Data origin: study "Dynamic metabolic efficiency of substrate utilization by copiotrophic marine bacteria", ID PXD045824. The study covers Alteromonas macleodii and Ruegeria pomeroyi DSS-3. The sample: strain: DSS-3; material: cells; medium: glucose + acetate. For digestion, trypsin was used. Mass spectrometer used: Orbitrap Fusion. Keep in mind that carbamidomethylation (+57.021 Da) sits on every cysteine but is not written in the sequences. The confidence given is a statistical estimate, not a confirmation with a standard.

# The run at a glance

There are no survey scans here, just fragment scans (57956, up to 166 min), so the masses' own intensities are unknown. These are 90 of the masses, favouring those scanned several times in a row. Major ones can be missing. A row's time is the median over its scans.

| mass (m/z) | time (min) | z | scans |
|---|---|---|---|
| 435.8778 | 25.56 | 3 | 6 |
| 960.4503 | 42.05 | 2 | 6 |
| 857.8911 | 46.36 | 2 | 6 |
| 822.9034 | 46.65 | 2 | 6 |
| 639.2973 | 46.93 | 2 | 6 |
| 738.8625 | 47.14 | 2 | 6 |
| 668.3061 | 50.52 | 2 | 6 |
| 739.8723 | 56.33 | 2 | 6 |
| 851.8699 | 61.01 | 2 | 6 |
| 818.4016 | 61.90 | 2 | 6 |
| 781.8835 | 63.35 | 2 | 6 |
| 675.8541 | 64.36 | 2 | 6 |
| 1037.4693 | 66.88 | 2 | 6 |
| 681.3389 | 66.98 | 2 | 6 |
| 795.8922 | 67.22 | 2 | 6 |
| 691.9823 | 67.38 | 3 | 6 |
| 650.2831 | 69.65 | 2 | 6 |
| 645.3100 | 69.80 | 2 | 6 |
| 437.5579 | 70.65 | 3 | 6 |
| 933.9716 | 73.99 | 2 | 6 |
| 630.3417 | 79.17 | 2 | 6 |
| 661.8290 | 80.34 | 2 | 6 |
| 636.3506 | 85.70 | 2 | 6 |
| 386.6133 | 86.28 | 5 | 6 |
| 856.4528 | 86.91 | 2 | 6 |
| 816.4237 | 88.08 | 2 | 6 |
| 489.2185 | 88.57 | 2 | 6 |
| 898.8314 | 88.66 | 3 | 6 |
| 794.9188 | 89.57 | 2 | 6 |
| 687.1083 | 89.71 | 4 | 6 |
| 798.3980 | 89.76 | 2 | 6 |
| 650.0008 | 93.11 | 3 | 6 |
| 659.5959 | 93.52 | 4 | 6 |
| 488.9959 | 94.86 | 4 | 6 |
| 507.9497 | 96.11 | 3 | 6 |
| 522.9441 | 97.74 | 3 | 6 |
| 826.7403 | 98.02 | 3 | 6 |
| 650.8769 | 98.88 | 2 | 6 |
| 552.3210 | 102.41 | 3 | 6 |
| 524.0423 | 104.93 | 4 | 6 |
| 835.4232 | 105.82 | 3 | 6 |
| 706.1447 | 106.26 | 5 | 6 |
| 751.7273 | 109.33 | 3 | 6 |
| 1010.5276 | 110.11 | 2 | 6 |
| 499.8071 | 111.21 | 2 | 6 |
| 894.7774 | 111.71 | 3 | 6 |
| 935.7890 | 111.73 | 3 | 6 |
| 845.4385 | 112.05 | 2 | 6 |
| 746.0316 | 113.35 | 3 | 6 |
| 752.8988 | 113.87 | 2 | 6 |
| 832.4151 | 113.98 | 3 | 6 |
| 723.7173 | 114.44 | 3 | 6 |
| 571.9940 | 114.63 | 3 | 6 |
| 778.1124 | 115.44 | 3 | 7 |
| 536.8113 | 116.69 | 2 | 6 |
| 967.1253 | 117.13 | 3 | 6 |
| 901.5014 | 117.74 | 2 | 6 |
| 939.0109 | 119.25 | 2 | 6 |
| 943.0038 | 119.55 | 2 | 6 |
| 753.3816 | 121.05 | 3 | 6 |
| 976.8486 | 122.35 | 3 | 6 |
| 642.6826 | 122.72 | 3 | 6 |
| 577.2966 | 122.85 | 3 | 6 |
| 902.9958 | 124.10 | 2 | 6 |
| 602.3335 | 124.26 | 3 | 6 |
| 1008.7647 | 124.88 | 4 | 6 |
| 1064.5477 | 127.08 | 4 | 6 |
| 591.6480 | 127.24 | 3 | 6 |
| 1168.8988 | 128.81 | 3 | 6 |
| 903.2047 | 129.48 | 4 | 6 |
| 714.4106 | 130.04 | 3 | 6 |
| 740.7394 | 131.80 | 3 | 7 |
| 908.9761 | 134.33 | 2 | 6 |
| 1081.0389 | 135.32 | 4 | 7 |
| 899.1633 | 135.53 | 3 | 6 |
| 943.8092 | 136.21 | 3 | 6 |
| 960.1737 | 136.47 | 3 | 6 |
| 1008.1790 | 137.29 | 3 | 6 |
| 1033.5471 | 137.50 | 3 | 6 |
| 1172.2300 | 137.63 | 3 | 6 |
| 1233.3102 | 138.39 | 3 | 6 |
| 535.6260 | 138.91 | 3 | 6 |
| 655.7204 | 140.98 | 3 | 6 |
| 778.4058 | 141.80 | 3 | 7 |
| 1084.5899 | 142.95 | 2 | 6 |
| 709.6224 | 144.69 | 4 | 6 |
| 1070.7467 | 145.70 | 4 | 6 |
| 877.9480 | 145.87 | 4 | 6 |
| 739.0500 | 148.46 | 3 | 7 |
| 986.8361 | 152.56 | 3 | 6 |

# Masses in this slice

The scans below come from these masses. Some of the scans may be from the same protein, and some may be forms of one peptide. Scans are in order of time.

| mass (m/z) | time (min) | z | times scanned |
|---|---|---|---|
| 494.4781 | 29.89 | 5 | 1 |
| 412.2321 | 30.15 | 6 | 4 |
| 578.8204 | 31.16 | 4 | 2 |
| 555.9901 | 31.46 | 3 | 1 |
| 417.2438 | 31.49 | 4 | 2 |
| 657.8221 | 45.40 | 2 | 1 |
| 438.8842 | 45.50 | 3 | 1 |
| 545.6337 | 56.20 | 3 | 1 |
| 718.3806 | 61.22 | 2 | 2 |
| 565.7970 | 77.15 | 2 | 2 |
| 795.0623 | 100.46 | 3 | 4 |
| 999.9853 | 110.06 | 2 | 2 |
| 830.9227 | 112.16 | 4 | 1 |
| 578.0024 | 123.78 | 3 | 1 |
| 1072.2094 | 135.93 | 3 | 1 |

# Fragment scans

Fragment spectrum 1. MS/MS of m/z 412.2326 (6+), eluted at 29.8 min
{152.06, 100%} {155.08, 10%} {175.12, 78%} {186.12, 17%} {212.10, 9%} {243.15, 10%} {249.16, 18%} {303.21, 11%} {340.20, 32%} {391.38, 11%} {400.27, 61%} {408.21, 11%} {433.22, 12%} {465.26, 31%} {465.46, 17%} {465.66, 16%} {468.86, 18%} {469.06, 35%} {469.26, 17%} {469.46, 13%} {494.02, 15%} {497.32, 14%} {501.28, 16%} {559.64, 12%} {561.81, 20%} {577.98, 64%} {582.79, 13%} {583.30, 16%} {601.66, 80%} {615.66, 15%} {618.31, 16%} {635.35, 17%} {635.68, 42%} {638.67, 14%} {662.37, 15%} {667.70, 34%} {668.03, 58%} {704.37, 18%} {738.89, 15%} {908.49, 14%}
Hits:
- KPGGKPTAGASRPAAGRPGGEAPPKR (0.80)
- PGGKPTAGASRPAAGRPGGEAPPKRK (0.10)
Fragment assignments under the best match: 155.08 = internal-PG; 175.12 = y1+; 186.12 = internal-GK; 212.10 = internal-PGG; 243.15 = internal-GGK; 249.16 = y4++; 303.21 = y2+; 340.20 = b4+; 400.27 = y3+; 497.32 = y4+; 577.98 = y18+++; 601.66 = y19+++; 635.35 = y20+++; 667.70 = y21+++; 668.03 = y21+++ 13C; 908.49 = y9+

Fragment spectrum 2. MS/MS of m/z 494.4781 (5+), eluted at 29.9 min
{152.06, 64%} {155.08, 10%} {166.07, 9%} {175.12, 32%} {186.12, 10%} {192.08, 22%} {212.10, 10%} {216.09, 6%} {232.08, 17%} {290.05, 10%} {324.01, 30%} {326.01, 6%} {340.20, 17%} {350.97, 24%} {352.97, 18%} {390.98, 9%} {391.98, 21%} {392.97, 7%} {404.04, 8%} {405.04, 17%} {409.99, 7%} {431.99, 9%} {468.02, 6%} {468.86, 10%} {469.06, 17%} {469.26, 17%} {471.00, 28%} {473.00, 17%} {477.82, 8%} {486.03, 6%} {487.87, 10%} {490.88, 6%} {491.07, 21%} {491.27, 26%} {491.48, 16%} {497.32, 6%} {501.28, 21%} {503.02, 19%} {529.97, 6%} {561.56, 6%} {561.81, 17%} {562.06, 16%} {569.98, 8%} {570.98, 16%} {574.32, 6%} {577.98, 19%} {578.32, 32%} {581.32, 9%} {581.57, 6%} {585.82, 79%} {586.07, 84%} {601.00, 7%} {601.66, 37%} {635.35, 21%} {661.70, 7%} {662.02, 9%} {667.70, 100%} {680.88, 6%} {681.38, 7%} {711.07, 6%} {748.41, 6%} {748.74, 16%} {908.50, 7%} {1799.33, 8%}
Hits:
- KPGGKPTAGASRPAAGRPGGEAPPKR (0.85)
- PGGKPTAGASRPAAGRPGGEAPPKRK (0.05)
Fragment assignments under the best match: 175.12 = y1+; 212.10 = internal-PGG; 340.20 = b4+; 468.86 = y25^5; 469.06 = y25^5 13C; 469.26 = y25^5 13C2; 490.88 = prec-H2O^5; 491.07 = prec-NH3^5; 491.27 = prec-NH3^5 13C; 491.48 = prec-NH3^5 13C2; 497.32 = y4+; 577.98 = y18+++; 578.32 = y18+++ 13C; 601.66 = y19+++; 635.35 = y20+++; 667.70 = y21+++; 680.88 = y14++; 681.38 = y14++ 13C; 748.41 = y24+++; 908.50 = y9+

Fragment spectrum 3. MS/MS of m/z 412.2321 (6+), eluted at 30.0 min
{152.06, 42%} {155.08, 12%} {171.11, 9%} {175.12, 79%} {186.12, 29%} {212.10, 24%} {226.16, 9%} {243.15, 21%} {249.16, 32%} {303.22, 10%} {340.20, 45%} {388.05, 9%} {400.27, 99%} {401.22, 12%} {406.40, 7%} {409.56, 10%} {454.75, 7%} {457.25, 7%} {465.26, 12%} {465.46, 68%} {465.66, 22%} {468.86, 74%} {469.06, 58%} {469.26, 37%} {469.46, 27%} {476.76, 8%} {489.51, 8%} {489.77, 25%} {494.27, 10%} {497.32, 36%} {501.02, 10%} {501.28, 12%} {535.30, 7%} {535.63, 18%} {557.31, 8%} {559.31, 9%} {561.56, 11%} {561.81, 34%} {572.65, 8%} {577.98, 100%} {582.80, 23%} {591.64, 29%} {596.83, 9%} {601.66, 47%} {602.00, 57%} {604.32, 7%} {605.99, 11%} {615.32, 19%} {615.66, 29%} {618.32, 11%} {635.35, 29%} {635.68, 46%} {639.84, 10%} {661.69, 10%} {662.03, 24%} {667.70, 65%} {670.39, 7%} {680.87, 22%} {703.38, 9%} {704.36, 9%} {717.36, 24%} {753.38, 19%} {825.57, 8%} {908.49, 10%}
The same neutral mass as scan 2, at another charge and at about the same time. Recurring here: that scan's y1+, y4+, y9+, y14++, y18+++, y19+++, y20+++ and y21+++.
Hits:
- KPGGKPTAGASRPAAGRPGGEAPPKR (0.99)
Fragment assignments: 175.12 = y1+; 212.10 = internal-PGG; 226.16 = b2+; 243.15 = internal-GGK; 249.16 = y4++; 303.22 = y2+; 340.20 = b4+; 400.27 = y3+; 454.75 = y9++; 476.76 = b11++; 497.32 = y4+; 535.30 = y16+++; 577.98 = y18+++; 596.83 = y12++; 601.66 = y19+++; 602.00 = y19+++ 13C; 635.35 = y20+++; 635.68 = y20+++ 13C; 667.70 = y21+++; 680.87 = y14++; 908.49 = y9+

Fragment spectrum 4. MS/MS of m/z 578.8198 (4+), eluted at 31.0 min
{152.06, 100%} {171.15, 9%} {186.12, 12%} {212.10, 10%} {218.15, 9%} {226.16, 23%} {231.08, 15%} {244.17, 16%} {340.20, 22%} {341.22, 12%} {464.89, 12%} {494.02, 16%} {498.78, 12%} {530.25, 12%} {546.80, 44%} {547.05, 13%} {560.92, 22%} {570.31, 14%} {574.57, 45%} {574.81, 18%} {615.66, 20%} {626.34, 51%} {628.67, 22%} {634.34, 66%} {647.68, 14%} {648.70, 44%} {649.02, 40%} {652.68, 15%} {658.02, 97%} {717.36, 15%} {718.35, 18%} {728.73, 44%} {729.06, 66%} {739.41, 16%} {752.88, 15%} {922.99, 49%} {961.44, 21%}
Against scan 3, this peptide measures about 156.10 Da lighter. Recurring here: that scan's b2+ and b4+. Shifted by that mass, divided by the ion's charge: scan 3's y3+ to 244.17 (y2+ here), y4+ to 341.22 (y3+ here), y21+++ to 615.66 (y20+++ here).
Hits:
- KPGGKPTAGASRPAAGRPGGEAPPK (0.90)
Fragment assignments: 212.10 = internal-PGG; 226.16 = b2+; 244.17 = y2+; 340.20 = b4+; 341.22 = y3+; 546.80 = y24++++; 547.05 = y24++++ 13C; 574.57 = prec-NH3++++; 615.66 = y20+++; 634.34 = b21+++; 658.02 = b22+++; 728.73 = y24+++; 729.06 = y24+++ 13C; 922.99 = y20++

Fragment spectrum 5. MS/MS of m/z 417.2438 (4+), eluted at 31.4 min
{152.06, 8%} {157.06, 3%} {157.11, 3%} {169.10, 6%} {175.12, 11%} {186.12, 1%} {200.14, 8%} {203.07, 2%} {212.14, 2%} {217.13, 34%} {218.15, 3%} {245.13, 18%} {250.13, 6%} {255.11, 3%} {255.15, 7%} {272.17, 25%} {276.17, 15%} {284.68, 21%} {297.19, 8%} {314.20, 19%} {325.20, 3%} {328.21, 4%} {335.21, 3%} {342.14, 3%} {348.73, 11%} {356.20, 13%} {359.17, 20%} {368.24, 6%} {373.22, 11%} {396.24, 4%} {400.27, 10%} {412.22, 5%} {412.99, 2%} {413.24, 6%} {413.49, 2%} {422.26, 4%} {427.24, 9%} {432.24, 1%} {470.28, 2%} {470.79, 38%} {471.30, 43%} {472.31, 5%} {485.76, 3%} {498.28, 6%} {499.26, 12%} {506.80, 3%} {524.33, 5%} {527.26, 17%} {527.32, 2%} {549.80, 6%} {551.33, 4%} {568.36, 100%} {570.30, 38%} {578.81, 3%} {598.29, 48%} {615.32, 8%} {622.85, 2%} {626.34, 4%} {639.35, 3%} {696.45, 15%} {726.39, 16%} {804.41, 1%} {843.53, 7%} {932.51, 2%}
Hits:
- SDRPAAKPFKPAKPR (0.99)
Fragment assignments: 157.11 = y1-H2O+; 169.10 = internal-PA; 175.12 = y1+; 200.14 = internal-AK; 203.07 = b2+; 217.13 = internal-PF-CO; 245.13 = internal-PF; 255.15 = y2-NH3+; 272.17 = y2+; 276.17 = y5-NH3++; 284.68 = y5++; 297.19 = internal-AKP; 314.20 = y8+++; 325.20 = internal-RPA; 342.14 = b3-NH3+; 348.73 = y6++; 359.17 = b3+; 373.22 = internal-KPF; 396.24 = internal-RPAA; 400.27 = y3+; 412.22 = b8++; 412.99 = prec-NH3++++; 422.26 = y7++; 470.79 = y8++; 485.76 = b9++; 499.26 = a5+; 527.26 = b5+; 549.80 = b10++; 551.33 = y5-NH3+; 568.36 = y5+; 598.29 = b6+; 696.45 = y6+; 726.39 = b7+; 843.53 = y7+

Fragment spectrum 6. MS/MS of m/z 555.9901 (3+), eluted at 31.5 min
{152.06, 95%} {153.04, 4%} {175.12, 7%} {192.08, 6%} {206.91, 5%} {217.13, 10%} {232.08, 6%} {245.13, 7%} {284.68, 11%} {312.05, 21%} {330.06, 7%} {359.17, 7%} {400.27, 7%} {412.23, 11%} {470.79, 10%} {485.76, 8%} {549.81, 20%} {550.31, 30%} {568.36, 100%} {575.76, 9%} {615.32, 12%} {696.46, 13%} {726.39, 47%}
The same neutral mass as scan 5, at another charge and at about the same time. The peaks in common include that scan's b9++, b10++, y1+, y3+, y5+, y5++, y6+ and y8++.
Hits:
- SDRPAAKPFKPAKPR (0.99)
Fragment assignments: 175.12 = y1+; 217.13 = internal-PF-CO; 245.13 = internal-PF; 284.68 = y5++; 359.17 = b3+; 400.27 = y3+; 412.23 = b8++; 470.79 = y8++; 485.76 = b9++; 549.81 = b10++; 550.31 = prec-NH3+++; 568.36 = y5+; 696.46 = y6+; 726.39 = b7+

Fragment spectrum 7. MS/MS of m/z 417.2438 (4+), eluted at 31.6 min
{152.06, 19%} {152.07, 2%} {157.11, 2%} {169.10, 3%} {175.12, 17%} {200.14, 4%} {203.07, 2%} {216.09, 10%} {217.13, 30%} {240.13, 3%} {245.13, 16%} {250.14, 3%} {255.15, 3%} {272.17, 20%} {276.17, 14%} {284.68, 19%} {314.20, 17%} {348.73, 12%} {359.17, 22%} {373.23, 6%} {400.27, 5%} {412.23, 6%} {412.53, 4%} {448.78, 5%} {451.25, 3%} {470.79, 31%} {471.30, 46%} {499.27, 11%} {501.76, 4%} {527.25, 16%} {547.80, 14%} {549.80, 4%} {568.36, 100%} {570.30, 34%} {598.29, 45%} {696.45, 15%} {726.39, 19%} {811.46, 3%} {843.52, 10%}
Same precursor as scan 5 and at about the same time. Shared peaks include scan 5's y3+, y5+, y5++, y6+, y6++, y7+, y8++ and y8+++.
Hits:
- SDRPAAKPFKPAKPR (0.99)
Fragment assignments: 157.11 = y1-H2O+; 169.10 = internal-PA; 175.12 = y1+; 200.14 = internal-AK; 203.07 = b2+; 217.13 = internal-PF-CO; 240.13 = internal-PAA; 245.13 = internal-PF; 255.15 = y2-NH3+; 272.17 = y2+; 276.17 = y5-NH3++; 284.68 = y5++; 314.20 = y8+++; 348.73 = y6++; 359.17 = b3+; 373.23 = internal-KPF; 400.27 = y3+; 412.23 = b8++; 470.79 = y8++; 471.30 = y4+; 527.25 = b5+; 549.80 = b10++; 568.36 = y5+; 570.30 = a6+; 598.29 = b6+; 696.45 = y6+; 726.39 = b7+; 843.52 = y7+

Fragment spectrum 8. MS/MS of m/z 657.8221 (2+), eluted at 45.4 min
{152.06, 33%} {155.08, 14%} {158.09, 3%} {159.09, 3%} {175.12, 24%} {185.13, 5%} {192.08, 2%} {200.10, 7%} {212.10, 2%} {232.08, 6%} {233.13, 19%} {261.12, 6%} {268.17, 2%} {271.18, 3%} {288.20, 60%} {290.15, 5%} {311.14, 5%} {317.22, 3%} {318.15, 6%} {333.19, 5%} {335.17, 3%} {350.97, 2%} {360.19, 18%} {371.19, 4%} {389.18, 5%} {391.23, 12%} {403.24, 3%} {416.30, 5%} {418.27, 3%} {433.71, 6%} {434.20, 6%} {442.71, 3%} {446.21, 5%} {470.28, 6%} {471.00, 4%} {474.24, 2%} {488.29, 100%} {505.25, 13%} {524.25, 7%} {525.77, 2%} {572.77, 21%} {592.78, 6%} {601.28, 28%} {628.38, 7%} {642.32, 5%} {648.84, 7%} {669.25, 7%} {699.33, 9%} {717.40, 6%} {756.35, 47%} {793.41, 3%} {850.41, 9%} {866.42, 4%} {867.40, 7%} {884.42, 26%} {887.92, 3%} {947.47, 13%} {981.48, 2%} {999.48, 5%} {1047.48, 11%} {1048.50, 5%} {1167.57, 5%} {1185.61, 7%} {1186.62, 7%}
Hits:
- IGPYQGGHGCLR (0.99)
Fragment assignments: 155.08 = internal-GP; 158.09 = y1-NH3+; 175.12 = y1+; 233.13 = internal-PY-CO; 261.12 = internal-PY; 268.17 = b3+; 271.18 = y2-NH3+; 288.20 = y2+; 318.15 = internal-GPY; 389.18 = internal-PYQ; 434.20 = b9++; 442.71 = y8++; 505.25 = y4+; 524.25 = y9++; 572.77 = y10++; 592.78 = y11-NH3++; 601.28 = y11++; 642.32 = y5+; 699.33 = y6+; 756.35 = y7+; 867.40 = b9+; 884.42 = y8+; 1047.48 = y9+

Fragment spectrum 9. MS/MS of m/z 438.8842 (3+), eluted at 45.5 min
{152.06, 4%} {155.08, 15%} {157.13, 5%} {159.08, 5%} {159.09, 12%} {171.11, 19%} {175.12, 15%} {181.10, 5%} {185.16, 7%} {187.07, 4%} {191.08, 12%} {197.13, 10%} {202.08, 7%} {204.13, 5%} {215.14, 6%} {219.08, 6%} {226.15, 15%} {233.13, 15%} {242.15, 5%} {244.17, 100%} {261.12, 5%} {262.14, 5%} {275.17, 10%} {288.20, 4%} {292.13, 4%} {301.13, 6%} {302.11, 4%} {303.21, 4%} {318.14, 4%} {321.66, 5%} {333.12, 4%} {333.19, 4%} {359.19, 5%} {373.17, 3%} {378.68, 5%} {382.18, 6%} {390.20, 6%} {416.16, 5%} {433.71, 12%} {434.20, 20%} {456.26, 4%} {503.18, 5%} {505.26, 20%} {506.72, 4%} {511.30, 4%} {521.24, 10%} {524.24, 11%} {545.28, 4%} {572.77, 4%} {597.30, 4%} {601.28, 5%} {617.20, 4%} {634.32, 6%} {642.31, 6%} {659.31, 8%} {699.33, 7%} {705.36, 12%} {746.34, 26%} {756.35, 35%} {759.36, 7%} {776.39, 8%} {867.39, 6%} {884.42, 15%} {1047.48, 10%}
Same neutral mass as scan 8, at another charge and at about the same time. The peaks in common include scan 8's y5+, y6+, y7+, y8+, y9+, y9++, y10++ and y11++.
Hits:
- IGPYQGGHGCLR (0.99)
Fragment assignments: 171.11 = b2+; 175.12 = y1+; 288.20 = y2+; 318.14 = internal-GPY; 321.66 = y5++; 378.68 = y7++; 382.18 = y10+++; 434.20 = y8-NH3++; 505.26 = y4+; 524.24 = y9++; 572.77 = y10++; 601.28 = y11++; 642.31 = y5+; 699.33 = y6+; 756.35 = y7+; 867.39 = y8-NH3+; 884.42 = y8+; 1047.48 = y9+
Likely co-fragmented peptide: VAAIMDAGK, charge 2, m/z 438.24; its peaks: 204.13 = y2+; 242.15 = b3+; 275.17 = y3+; 390.20 = y4+; 521.24 = y5+; 634.32 = y6+; 705.36 = y7+; 776.39 = y8+

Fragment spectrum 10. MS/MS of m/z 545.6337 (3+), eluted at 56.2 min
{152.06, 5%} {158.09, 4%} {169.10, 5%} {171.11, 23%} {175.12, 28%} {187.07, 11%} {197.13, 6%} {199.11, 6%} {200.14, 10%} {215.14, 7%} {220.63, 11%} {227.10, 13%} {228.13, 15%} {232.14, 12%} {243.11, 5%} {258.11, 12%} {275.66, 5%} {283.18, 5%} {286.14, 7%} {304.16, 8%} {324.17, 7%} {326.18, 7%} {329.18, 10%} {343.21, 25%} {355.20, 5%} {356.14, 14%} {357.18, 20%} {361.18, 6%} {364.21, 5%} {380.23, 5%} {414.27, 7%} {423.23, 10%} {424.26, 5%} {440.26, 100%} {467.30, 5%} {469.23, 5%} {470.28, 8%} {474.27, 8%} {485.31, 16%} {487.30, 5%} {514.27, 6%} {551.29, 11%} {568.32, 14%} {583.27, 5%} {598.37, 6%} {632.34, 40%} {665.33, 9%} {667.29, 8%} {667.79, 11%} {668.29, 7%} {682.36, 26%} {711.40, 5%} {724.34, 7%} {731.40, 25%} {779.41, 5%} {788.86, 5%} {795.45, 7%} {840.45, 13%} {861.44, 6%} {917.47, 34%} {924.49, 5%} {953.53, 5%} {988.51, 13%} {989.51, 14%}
Hits:
- AKLTAPEELNQPPAR (0.99)
Fragment assignments: 158.09 = y1-NH3+; 169.10 = internal-AP; 175.12 = y1+; 197.13 = internal-LT-H2O; 199.11 = internal-PE-CO; 200.14 = b2+; 215.14 = internal-LT; 220.63 = y4++; 227.10 = internal-PE; 228.13 = internal-LN; 243.11 = internal-NQ; 326.18 = y3-NH3+; 343.21 = y3+; 356.14 = internal-PEE; 414.27 = b4+; 423.23 = y4-NH3+; 440.26 = y4+; 467.30 = b5-H2O+; 469.23 = internal-PEEL; 485.31 = b5+; 551.29 = y5-NH3+; 568.32 = y5+; 583.27 = internal-PEELN; 665.33 = y6-NH3+; 682.36 = y6+; 711.40 = b7+; 795.45 = y7+; 840.45 = b8+; 924.49 = y8+; 953.53 = b9+

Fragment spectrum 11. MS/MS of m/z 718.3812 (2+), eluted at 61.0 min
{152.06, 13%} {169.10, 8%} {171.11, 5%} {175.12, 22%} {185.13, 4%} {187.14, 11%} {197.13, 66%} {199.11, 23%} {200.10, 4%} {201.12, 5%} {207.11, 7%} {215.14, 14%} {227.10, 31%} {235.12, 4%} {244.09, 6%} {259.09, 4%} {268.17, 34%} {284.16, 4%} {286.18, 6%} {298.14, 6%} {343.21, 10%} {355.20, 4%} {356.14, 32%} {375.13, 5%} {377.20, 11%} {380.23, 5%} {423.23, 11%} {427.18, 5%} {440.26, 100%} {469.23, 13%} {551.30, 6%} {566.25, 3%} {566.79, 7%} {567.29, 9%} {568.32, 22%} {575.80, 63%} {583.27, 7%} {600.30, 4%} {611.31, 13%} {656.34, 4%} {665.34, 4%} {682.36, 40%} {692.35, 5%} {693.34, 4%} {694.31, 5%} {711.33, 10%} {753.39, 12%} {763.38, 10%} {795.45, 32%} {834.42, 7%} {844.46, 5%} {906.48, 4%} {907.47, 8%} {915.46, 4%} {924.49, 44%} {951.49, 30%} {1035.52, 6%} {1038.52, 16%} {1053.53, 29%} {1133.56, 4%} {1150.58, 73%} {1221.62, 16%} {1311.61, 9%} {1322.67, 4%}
Relative to scan 10, the neutral mass is about 199.13 Da lighter. The peaks in common include that scan's y1+, y3+, y4+, y5+, y6+, y7+ and y8+. Shifted by that mass: that scan's b4+ to 215.14 (b2+ here), b5+ to 286.18 (b3+ here).
Hits:
- LTAPEELNQPPAR (0.99)
Fragment assignments: 169.10 = internal-AP; 175.12 = y1+; 187.14 = a2+; 197.13 = b2-H2O+; 199.11 = internal-PE-CO; 215.14 = b2+; 227.10 = internal-PE; 259.09 = internal-EE; 268.17 = b3-H2O+; 286.18 = b3+; 298.14 = internal-APE; 343.21 = y3+; 356.14 = internal-PEE; 423.23 = y4-NH3+; 427.18 = internal-APEE; 440.26 = y4+; 469.23 = internal-PEEL; 566.79 = y10-H2O++; 567.29 = y10-NH3++; 568.32 = y5+; 575.80 = y10++; 583.27 = internal-PEELN; 611.31 = y11++; 665.34 = y6-NH3+; 682.36 = y6+; 711.33 = internal-PEELNQ; 795.45 = y7+; 906.48 = y8-H2O+; 907.47 = y8-NH3+; 924.49 = y8+; 1035.52 = y9-H2O+; 1053.53 = y9+; 1133.56 = y10-NH3+; 1150.58 = y10+; 1221.62 = y11+; 1322.67 = y12+

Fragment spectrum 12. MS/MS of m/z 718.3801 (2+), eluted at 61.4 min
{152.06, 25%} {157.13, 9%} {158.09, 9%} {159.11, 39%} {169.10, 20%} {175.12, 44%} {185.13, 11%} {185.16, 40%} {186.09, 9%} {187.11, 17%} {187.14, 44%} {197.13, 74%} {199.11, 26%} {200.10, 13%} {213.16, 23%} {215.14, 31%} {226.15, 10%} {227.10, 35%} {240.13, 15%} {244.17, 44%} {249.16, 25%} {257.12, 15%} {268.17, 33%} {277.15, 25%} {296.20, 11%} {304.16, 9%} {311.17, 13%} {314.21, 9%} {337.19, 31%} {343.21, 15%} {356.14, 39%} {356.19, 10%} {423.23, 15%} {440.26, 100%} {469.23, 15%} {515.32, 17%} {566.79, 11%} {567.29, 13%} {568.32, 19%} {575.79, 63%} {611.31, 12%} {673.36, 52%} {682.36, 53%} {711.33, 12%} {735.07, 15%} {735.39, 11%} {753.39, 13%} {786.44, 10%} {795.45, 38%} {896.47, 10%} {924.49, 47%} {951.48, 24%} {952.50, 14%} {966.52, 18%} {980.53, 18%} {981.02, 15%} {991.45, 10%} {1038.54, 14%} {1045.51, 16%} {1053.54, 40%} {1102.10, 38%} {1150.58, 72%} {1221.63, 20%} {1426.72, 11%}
Same precursor as scan 11 and at about the same time. Recurring here: that scan's y6+, y7+, y8+, y9+, y10+, y10++, y11+ and y11++.
Hits:
- LTAPEELNQPPAR (0.99)
Fragment assignments: 158.09 = y1-NH3+; 169.10 = internal-AP; 175.12 = y1+; 187.14 = a2+; 197.13 = b2-H2O+; 199.11 = internal-PE-CO; 215.14 = b2+; 227.10 = internal-PE; 268.17 = b3-H2O+; 343.21 = y3+; 356.14 = internal-PEE; 356.19 = internal-LNQ; 423.23 = y4-NH3+; 440.26 = y4+; 566.79 = y10-H2O++; 567.29 = y10-NH3++; 568.32 = y5+; 575.79 = y10++; 611.31 = y11++; 682.36 = y6+; 711.33 = internal-PEELNQ; 795.45 = y7+; 924.49 = y8+; 1053.54 = y9+; 1150.58 = y10+; 1221.63 = y11+

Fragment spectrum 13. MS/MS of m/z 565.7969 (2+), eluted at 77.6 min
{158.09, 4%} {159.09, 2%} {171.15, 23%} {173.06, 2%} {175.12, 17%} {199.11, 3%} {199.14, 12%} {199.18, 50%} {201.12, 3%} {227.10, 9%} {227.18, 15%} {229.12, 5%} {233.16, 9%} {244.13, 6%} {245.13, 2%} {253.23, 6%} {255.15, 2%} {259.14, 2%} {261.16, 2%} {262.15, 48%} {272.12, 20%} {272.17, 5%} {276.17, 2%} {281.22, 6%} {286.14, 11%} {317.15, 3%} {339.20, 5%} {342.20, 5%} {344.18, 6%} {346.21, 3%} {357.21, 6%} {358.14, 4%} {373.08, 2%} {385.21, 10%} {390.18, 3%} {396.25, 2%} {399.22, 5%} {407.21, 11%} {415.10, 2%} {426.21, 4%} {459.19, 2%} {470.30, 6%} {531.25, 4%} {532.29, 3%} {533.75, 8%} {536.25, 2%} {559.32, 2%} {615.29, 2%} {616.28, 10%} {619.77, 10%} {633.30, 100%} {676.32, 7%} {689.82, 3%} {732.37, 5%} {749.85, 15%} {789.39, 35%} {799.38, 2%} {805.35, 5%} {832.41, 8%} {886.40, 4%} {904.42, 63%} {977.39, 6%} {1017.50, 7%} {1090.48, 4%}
Hits:
- LLDGVPEMTR (0.99)
Fragment assignments: 158.09 = y1-NH3+; 173.06 = internal-DG; 175.12 = y1+; 199.11 = internal-PE-CO; 199.18 = a2+; 201.12 = internal-LD-CO; 227.10 = internal-PE; 227.18 = b2+; 229.12 = internal-LD; 259.14 = y2-NH3+; 272.12 = internal-DGV; 276.17 = y2+; 286.14 = internal-LDG; 317.15 = y5++; 342.20 = b3+; 358.14 = internal-PEM; 385.21 = internal-LDGV; 390.18 = y3-NH3+; 399.22 = b4+; 407.21 = y3+; 459.19 = internal-PEMT; 536.25 = y4+; 615.29 = y5-H2O+; 616.28 = y5-NH3+; 633.30 = y5+; 732.37 = y6+; 789.39 = y7+; 886.40 = y8-H2O+; 904.42 = y8+; 1017.50 = y9+

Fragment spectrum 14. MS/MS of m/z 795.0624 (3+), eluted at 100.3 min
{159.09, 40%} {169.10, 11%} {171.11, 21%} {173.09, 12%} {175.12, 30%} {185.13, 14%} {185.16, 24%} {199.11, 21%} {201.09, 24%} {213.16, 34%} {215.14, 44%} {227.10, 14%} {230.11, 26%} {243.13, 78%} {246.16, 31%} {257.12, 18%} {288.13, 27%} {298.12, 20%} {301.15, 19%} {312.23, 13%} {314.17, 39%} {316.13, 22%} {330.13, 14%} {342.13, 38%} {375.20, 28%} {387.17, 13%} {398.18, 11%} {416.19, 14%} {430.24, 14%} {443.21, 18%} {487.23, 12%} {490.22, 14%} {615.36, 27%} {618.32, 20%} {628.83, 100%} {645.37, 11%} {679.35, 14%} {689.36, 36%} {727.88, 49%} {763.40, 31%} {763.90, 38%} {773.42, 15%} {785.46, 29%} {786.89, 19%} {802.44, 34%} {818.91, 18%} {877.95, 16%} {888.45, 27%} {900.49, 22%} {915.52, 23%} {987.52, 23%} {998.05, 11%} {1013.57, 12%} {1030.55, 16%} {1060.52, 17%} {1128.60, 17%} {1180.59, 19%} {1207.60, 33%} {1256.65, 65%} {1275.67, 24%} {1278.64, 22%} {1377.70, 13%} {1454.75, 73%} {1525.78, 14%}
Hits:
- IEAEWTQAPTPEDILAKDEAR (0.99)
Fragment assignments: 159.09 = imm W; 169.10 = internal-AP; 171.11 = internal-PT-CO; 173.09 = internal-EA-CO; 175.12 = y1+; 185.13 = internal-LA; 199.11 = internal-PT; 201.09 = internal-EA; 215.14 = a2+; 227.10 = internal-PE; 230.11 = internal-TQ; 243.13 = b2+; 246.16 = y2+; 288.13 = internal-WT; 298.12 = internal-EW-H2O; 301.15 = y5-NH3++; 314.17 = b3+; 316.13 = internal-EW; 330.13 = internal-EAE; 342.13 = internal-PED; 375.20 = y3+; 387.17 = internal-AEW; 398.18 = internal-WTQ-H2O; 416.19 = internal-WTQ; 443.21 = b4+; 487.23 = internal-WTQA; 490.22 = y4+; 618.32 = y5+; 628.83 = y11++; 679.35 = y12++; 689.36 = y6+; 727.88 = y13++; 763.40 = y14++; 763.90 = y14++ 13C; 802.44 = y7+; 818.91 = y15-NH3++; 877.95 = y16++; 915.52 = y8+; 1030.55 = y9+; 1256.65 = y11+; 1454.75 = y13+; 1525.78 = y14+

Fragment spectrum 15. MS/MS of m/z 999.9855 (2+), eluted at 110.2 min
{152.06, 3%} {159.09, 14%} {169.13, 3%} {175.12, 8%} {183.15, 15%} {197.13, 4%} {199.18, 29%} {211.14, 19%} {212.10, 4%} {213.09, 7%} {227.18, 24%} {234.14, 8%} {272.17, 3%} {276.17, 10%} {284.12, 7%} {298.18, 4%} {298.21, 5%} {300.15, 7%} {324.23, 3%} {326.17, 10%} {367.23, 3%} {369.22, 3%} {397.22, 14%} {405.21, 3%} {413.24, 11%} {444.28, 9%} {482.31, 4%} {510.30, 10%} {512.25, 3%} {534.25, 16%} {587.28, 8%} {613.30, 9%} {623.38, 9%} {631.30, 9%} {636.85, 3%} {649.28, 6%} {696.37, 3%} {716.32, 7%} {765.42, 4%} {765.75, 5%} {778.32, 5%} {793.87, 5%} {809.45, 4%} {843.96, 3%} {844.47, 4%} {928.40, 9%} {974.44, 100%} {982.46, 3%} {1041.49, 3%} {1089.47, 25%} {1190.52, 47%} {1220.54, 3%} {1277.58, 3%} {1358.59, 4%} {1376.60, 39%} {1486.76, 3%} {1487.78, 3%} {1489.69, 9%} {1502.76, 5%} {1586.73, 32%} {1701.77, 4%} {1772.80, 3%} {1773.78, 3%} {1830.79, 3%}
Hits:
- LLADPLWTDPVEDEETR (0.99)
Fragment assignments: 159.09 = imm W; 169.13 = internal-PV-CO; 175.12 = y1+; 183.15 = internal-PL-CO; 197.13 = internal-PV; 199.18 = a2+; 211.14 = internal-PL; 213.09 = internal-DP; 227.18 = b2+; 276.17 = y2+; 284.12 = internal-ADP; 298.21 = b3+; 326.17 = internal-DPL; 397.22 = internal-PLW; 405.21 = y3+; 413.24 = b4+; 510.30 = b5+; 512.25 = internal-DPLW; 534.25 = y4+; 613.30 = internal-PLWTD; 623.38 = b6+; 649.28 = y5+; 778.32 = y6+; 793.87 = y13++; 809.45 = b7+; 974.44 = y8+; 1089.47 = y9+; 1190.52 = y10+; 1358.59 = y11-H2O+; 1376.60 = y11+; 1489.69 = y12+; 1586.73 = y13+; 1701.77 = y14+; 1772.80 = y15+

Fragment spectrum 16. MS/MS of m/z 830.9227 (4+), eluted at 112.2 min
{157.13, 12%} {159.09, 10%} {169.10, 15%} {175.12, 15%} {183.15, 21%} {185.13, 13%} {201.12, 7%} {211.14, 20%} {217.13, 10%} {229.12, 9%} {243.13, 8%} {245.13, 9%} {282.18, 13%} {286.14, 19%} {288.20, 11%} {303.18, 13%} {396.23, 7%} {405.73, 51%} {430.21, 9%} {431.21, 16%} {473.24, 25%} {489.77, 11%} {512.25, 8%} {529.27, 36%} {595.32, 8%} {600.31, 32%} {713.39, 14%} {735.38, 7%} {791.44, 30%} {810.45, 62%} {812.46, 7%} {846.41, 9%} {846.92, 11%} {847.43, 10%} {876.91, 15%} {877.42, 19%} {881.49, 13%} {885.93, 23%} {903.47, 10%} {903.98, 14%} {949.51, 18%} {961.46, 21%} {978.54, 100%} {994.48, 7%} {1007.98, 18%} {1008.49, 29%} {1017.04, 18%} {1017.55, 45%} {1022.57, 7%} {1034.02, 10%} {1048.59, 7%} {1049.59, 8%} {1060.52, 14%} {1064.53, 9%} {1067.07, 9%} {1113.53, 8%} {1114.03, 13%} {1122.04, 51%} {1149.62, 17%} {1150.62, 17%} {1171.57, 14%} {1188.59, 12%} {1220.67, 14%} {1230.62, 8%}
Hits:
- DGLVNHDYVADRLNTSPFIDVPAPLAPEQR isolated at M+1 (0.90)
Fragment assignments: 157.13 = internal-LA-CO; 169.10 = internal-PA; 175.12 = y1+; 183.15 = internal-PL-CO; 185.13 = internal-LA; 201.12 = internal-ID-CO; 211.14 = internal-PL; 217.13 = internal-PF-CO; 229.12 = internal-ID; 245.13 = internal-PF; 282.18 = internal-APL; 286.14 = b3+; 303.18 = y2+; 405.73 = y7++; 473.24 = internal-PFID; 489.77 = y9++; 512.25 = y4-NH3+; 529.27 = y4+; 600.31 = y5+; 713.39 = y6+; 810.45 = y7+; 876.91 = b16-H2O++; 877.42 = b16-NH3++; 881.49 = y8+; 885.93 = b16++; 978.54 = y9+; 1007.98 = b18++; 1008.49 = b18++ 13C; 1064.53 = b19++; 1113.53 = b20-NH3++; 1114.03 = b20-NH3++ 13C; 1122.04 = b20++; 1171.57 = b21++

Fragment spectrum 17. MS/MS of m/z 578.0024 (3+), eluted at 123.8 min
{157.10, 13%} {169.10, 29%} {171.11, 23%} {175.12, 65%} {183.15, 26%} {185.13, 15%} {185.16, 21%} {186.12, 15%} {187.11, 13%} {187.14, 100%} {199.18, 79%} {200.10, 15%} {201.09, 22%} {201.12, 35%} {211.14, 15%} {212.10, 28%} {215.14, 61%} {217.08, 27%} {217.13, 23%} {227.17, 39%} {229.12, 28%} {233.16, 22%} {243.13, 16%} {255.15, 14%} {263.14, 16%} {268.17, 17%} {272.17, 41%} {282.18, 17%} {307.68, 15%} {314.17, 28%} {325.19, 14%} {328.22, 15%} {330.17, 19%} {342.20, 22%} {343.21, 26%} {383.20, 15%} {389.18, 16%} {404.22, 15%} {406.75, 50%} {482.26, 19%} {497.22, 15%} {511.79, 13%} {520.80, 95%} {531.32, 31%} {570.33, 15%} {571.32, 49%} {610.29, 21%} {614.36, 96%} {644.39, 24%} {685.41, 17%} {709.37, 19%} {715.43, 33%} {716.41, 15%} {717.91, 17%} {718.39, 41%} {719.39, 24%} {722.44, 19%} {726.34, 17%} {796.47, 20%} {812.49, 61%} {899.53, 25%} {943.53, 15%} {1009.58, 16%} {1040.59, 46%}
Hits:
- TLLFSATVSPAIAELAK (0.90)
Fragment assignments: 187.14 = a2+; 201.12 = y2-NH3+; 215.14 = b2+; 282.18 = internal-PAI; 314.17 = internal-IAE; 328.22 = b3+; 406.75 = y8++; 482.26 = internal-PAIAE; 531.32 = y5+; 644.39 = y6+; 715.43 = y7+; 812.49 = y8+
Likely co-fragmented peptide: LIDPLGIPNIAPLSAAR, charge 3, m/z 577.68; its peaks: 175.12 = y1+; 227.17 = b2+; 342.20 = b3+; 404.22 = y4+; 614.36 = y6+; 722.44 = b7+; 1009.58 = y10+

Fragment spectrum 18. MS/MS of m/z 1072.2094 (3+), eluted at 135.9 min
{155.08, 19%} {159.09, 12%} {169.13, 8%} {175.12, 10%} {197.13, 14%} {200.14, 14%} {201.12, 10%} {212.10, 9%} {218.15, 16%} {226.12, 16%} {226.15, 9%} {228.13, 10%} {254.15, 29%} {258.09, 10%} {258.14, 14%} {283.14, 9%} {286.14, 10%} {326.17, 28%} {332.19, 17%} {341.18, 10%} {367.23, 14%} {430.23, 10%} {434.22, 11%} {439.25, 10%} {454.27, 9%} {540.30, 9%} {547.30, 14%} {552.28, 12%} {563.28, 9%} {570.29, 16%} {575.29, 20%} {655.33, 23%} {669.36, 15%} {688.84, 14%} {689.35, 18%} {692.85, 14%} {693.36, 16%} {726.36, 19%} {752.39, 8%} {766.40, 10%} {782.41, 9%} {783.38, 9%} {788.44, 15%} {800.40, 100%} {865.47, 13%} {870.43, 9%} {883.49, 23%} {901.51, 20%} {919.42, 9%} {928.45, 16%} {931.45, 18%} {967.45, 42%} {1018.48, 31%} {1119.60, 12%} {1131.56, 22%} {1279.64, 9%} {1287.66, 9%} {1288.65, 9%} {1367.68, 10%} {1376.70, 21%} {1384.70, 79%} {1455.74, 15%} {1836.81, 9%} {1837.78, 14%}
Hits: no reliable match
A peptide near this m/z would explain some peaks: VTSAAGTVTLPVEITDAMAPGVLSMPQGWGQK, charge 3, m/z 1071.55; its peaks: 201.12 = b2+; 332.19 = y3+; 430.23 = b5+; 575.29 = y5+; 800.40 = y7+; 931.45 = y8+; 1018.48 = y9+; 1131.56 = y10+; 1287.66 = y12+; 1384.70 = y13+; 1455.74 = y14+

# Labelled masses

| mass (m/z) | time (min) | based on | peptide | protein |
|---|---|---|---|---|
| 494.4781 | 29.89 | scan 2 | KPGGKPTAGASRPAAGRPGGEAPPKR | ATP-dependent RNA helicase, DEAD/DEAH box family (Q5LLT8) |
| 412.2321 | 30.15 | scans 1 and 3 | KPGGKPTAGASRPAAGRPGGEAPPKR | ATP-dependent RNA helicase, DEAD/DEAH box family (Q5LLT8) |
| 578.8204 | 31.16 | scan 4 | KPGGKPTAGASRPAAGRPGGEAPPK | ATP-dependent RNA helicase, DEAD/DEAH box family (Q5LLT8) |
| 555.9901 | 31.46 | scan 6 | SDRPAAKPFKPAKPR | ATP-dependent RNA helicase, DEAD/DEAH box family (Q5LLT8) |
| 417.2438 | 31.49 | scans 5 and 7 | SDRPAAKPFKPAKPR | ATP-dependent RNA helicase, DEAD/DEAH box family (Q5LLT8) |
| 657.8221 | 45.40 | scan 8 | IGPYQGGHGCLR | GAF domain-containing protein (Q5LN07) |
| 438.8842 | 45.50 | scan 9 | IGPYQGGHGCLR | GAF domain-containing protein (Q5LN07) |
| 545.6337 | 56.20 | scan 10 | AKLTAPEELNQPPAR | ATP-dependent RNA helicase, DEAD/DEAH box family (Q5LLT8) |
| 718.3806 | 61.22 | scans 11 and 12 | LTAPEELNQPPAR | ATP-dependent RNA helicase, DEAD/DEAH box family (Q5LLT8) |
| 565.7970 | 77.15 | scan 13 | LLDGVPEMTR | ATP-dependent RNA helicase, DEAD/DEAH box family (Q5LLT8) |
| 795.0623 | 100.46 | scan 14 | IEAEWTQAPTPEDILAKDEAR | ATP-dependent RNA helicase, DEAD/DEAH box family (Q5LLT8) |
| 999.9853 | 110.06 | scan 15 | LLADPLWTDPVEDEETR | ATP-dependent RNA helicase, DEAD/DEAH box family (Q5LLT8) |
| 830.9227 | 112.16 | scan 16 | DGLVNHDYVADRLNTSPFIDVPAPLAPEQR isolated at M+1 | Aminotransferase, DegT/DnrJ/EryC1/StrS family (Q5LTW5) |
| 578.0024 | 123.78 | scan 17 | TLLFSATVSPAIAELAK | ATP-dependent RNA helicase, DEAD/DEAH box family (Q5LLT8) |
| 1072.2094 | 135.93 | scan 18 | not assigned | - |

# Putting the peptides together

- Scans 2, 3, 4, 5, 6, 7, 10, 11, 12, 13, 14, 15 and 17: 9 peptides of ATP-dependent RNA helicase, DEAD/DEAH box family (SPO3833, Q5LLT8). These scans cover residues 176-192, 359-396, 420-434, 519-528, 538-552 and 654-679 of its 682 residues. Scan 1 may belong here too.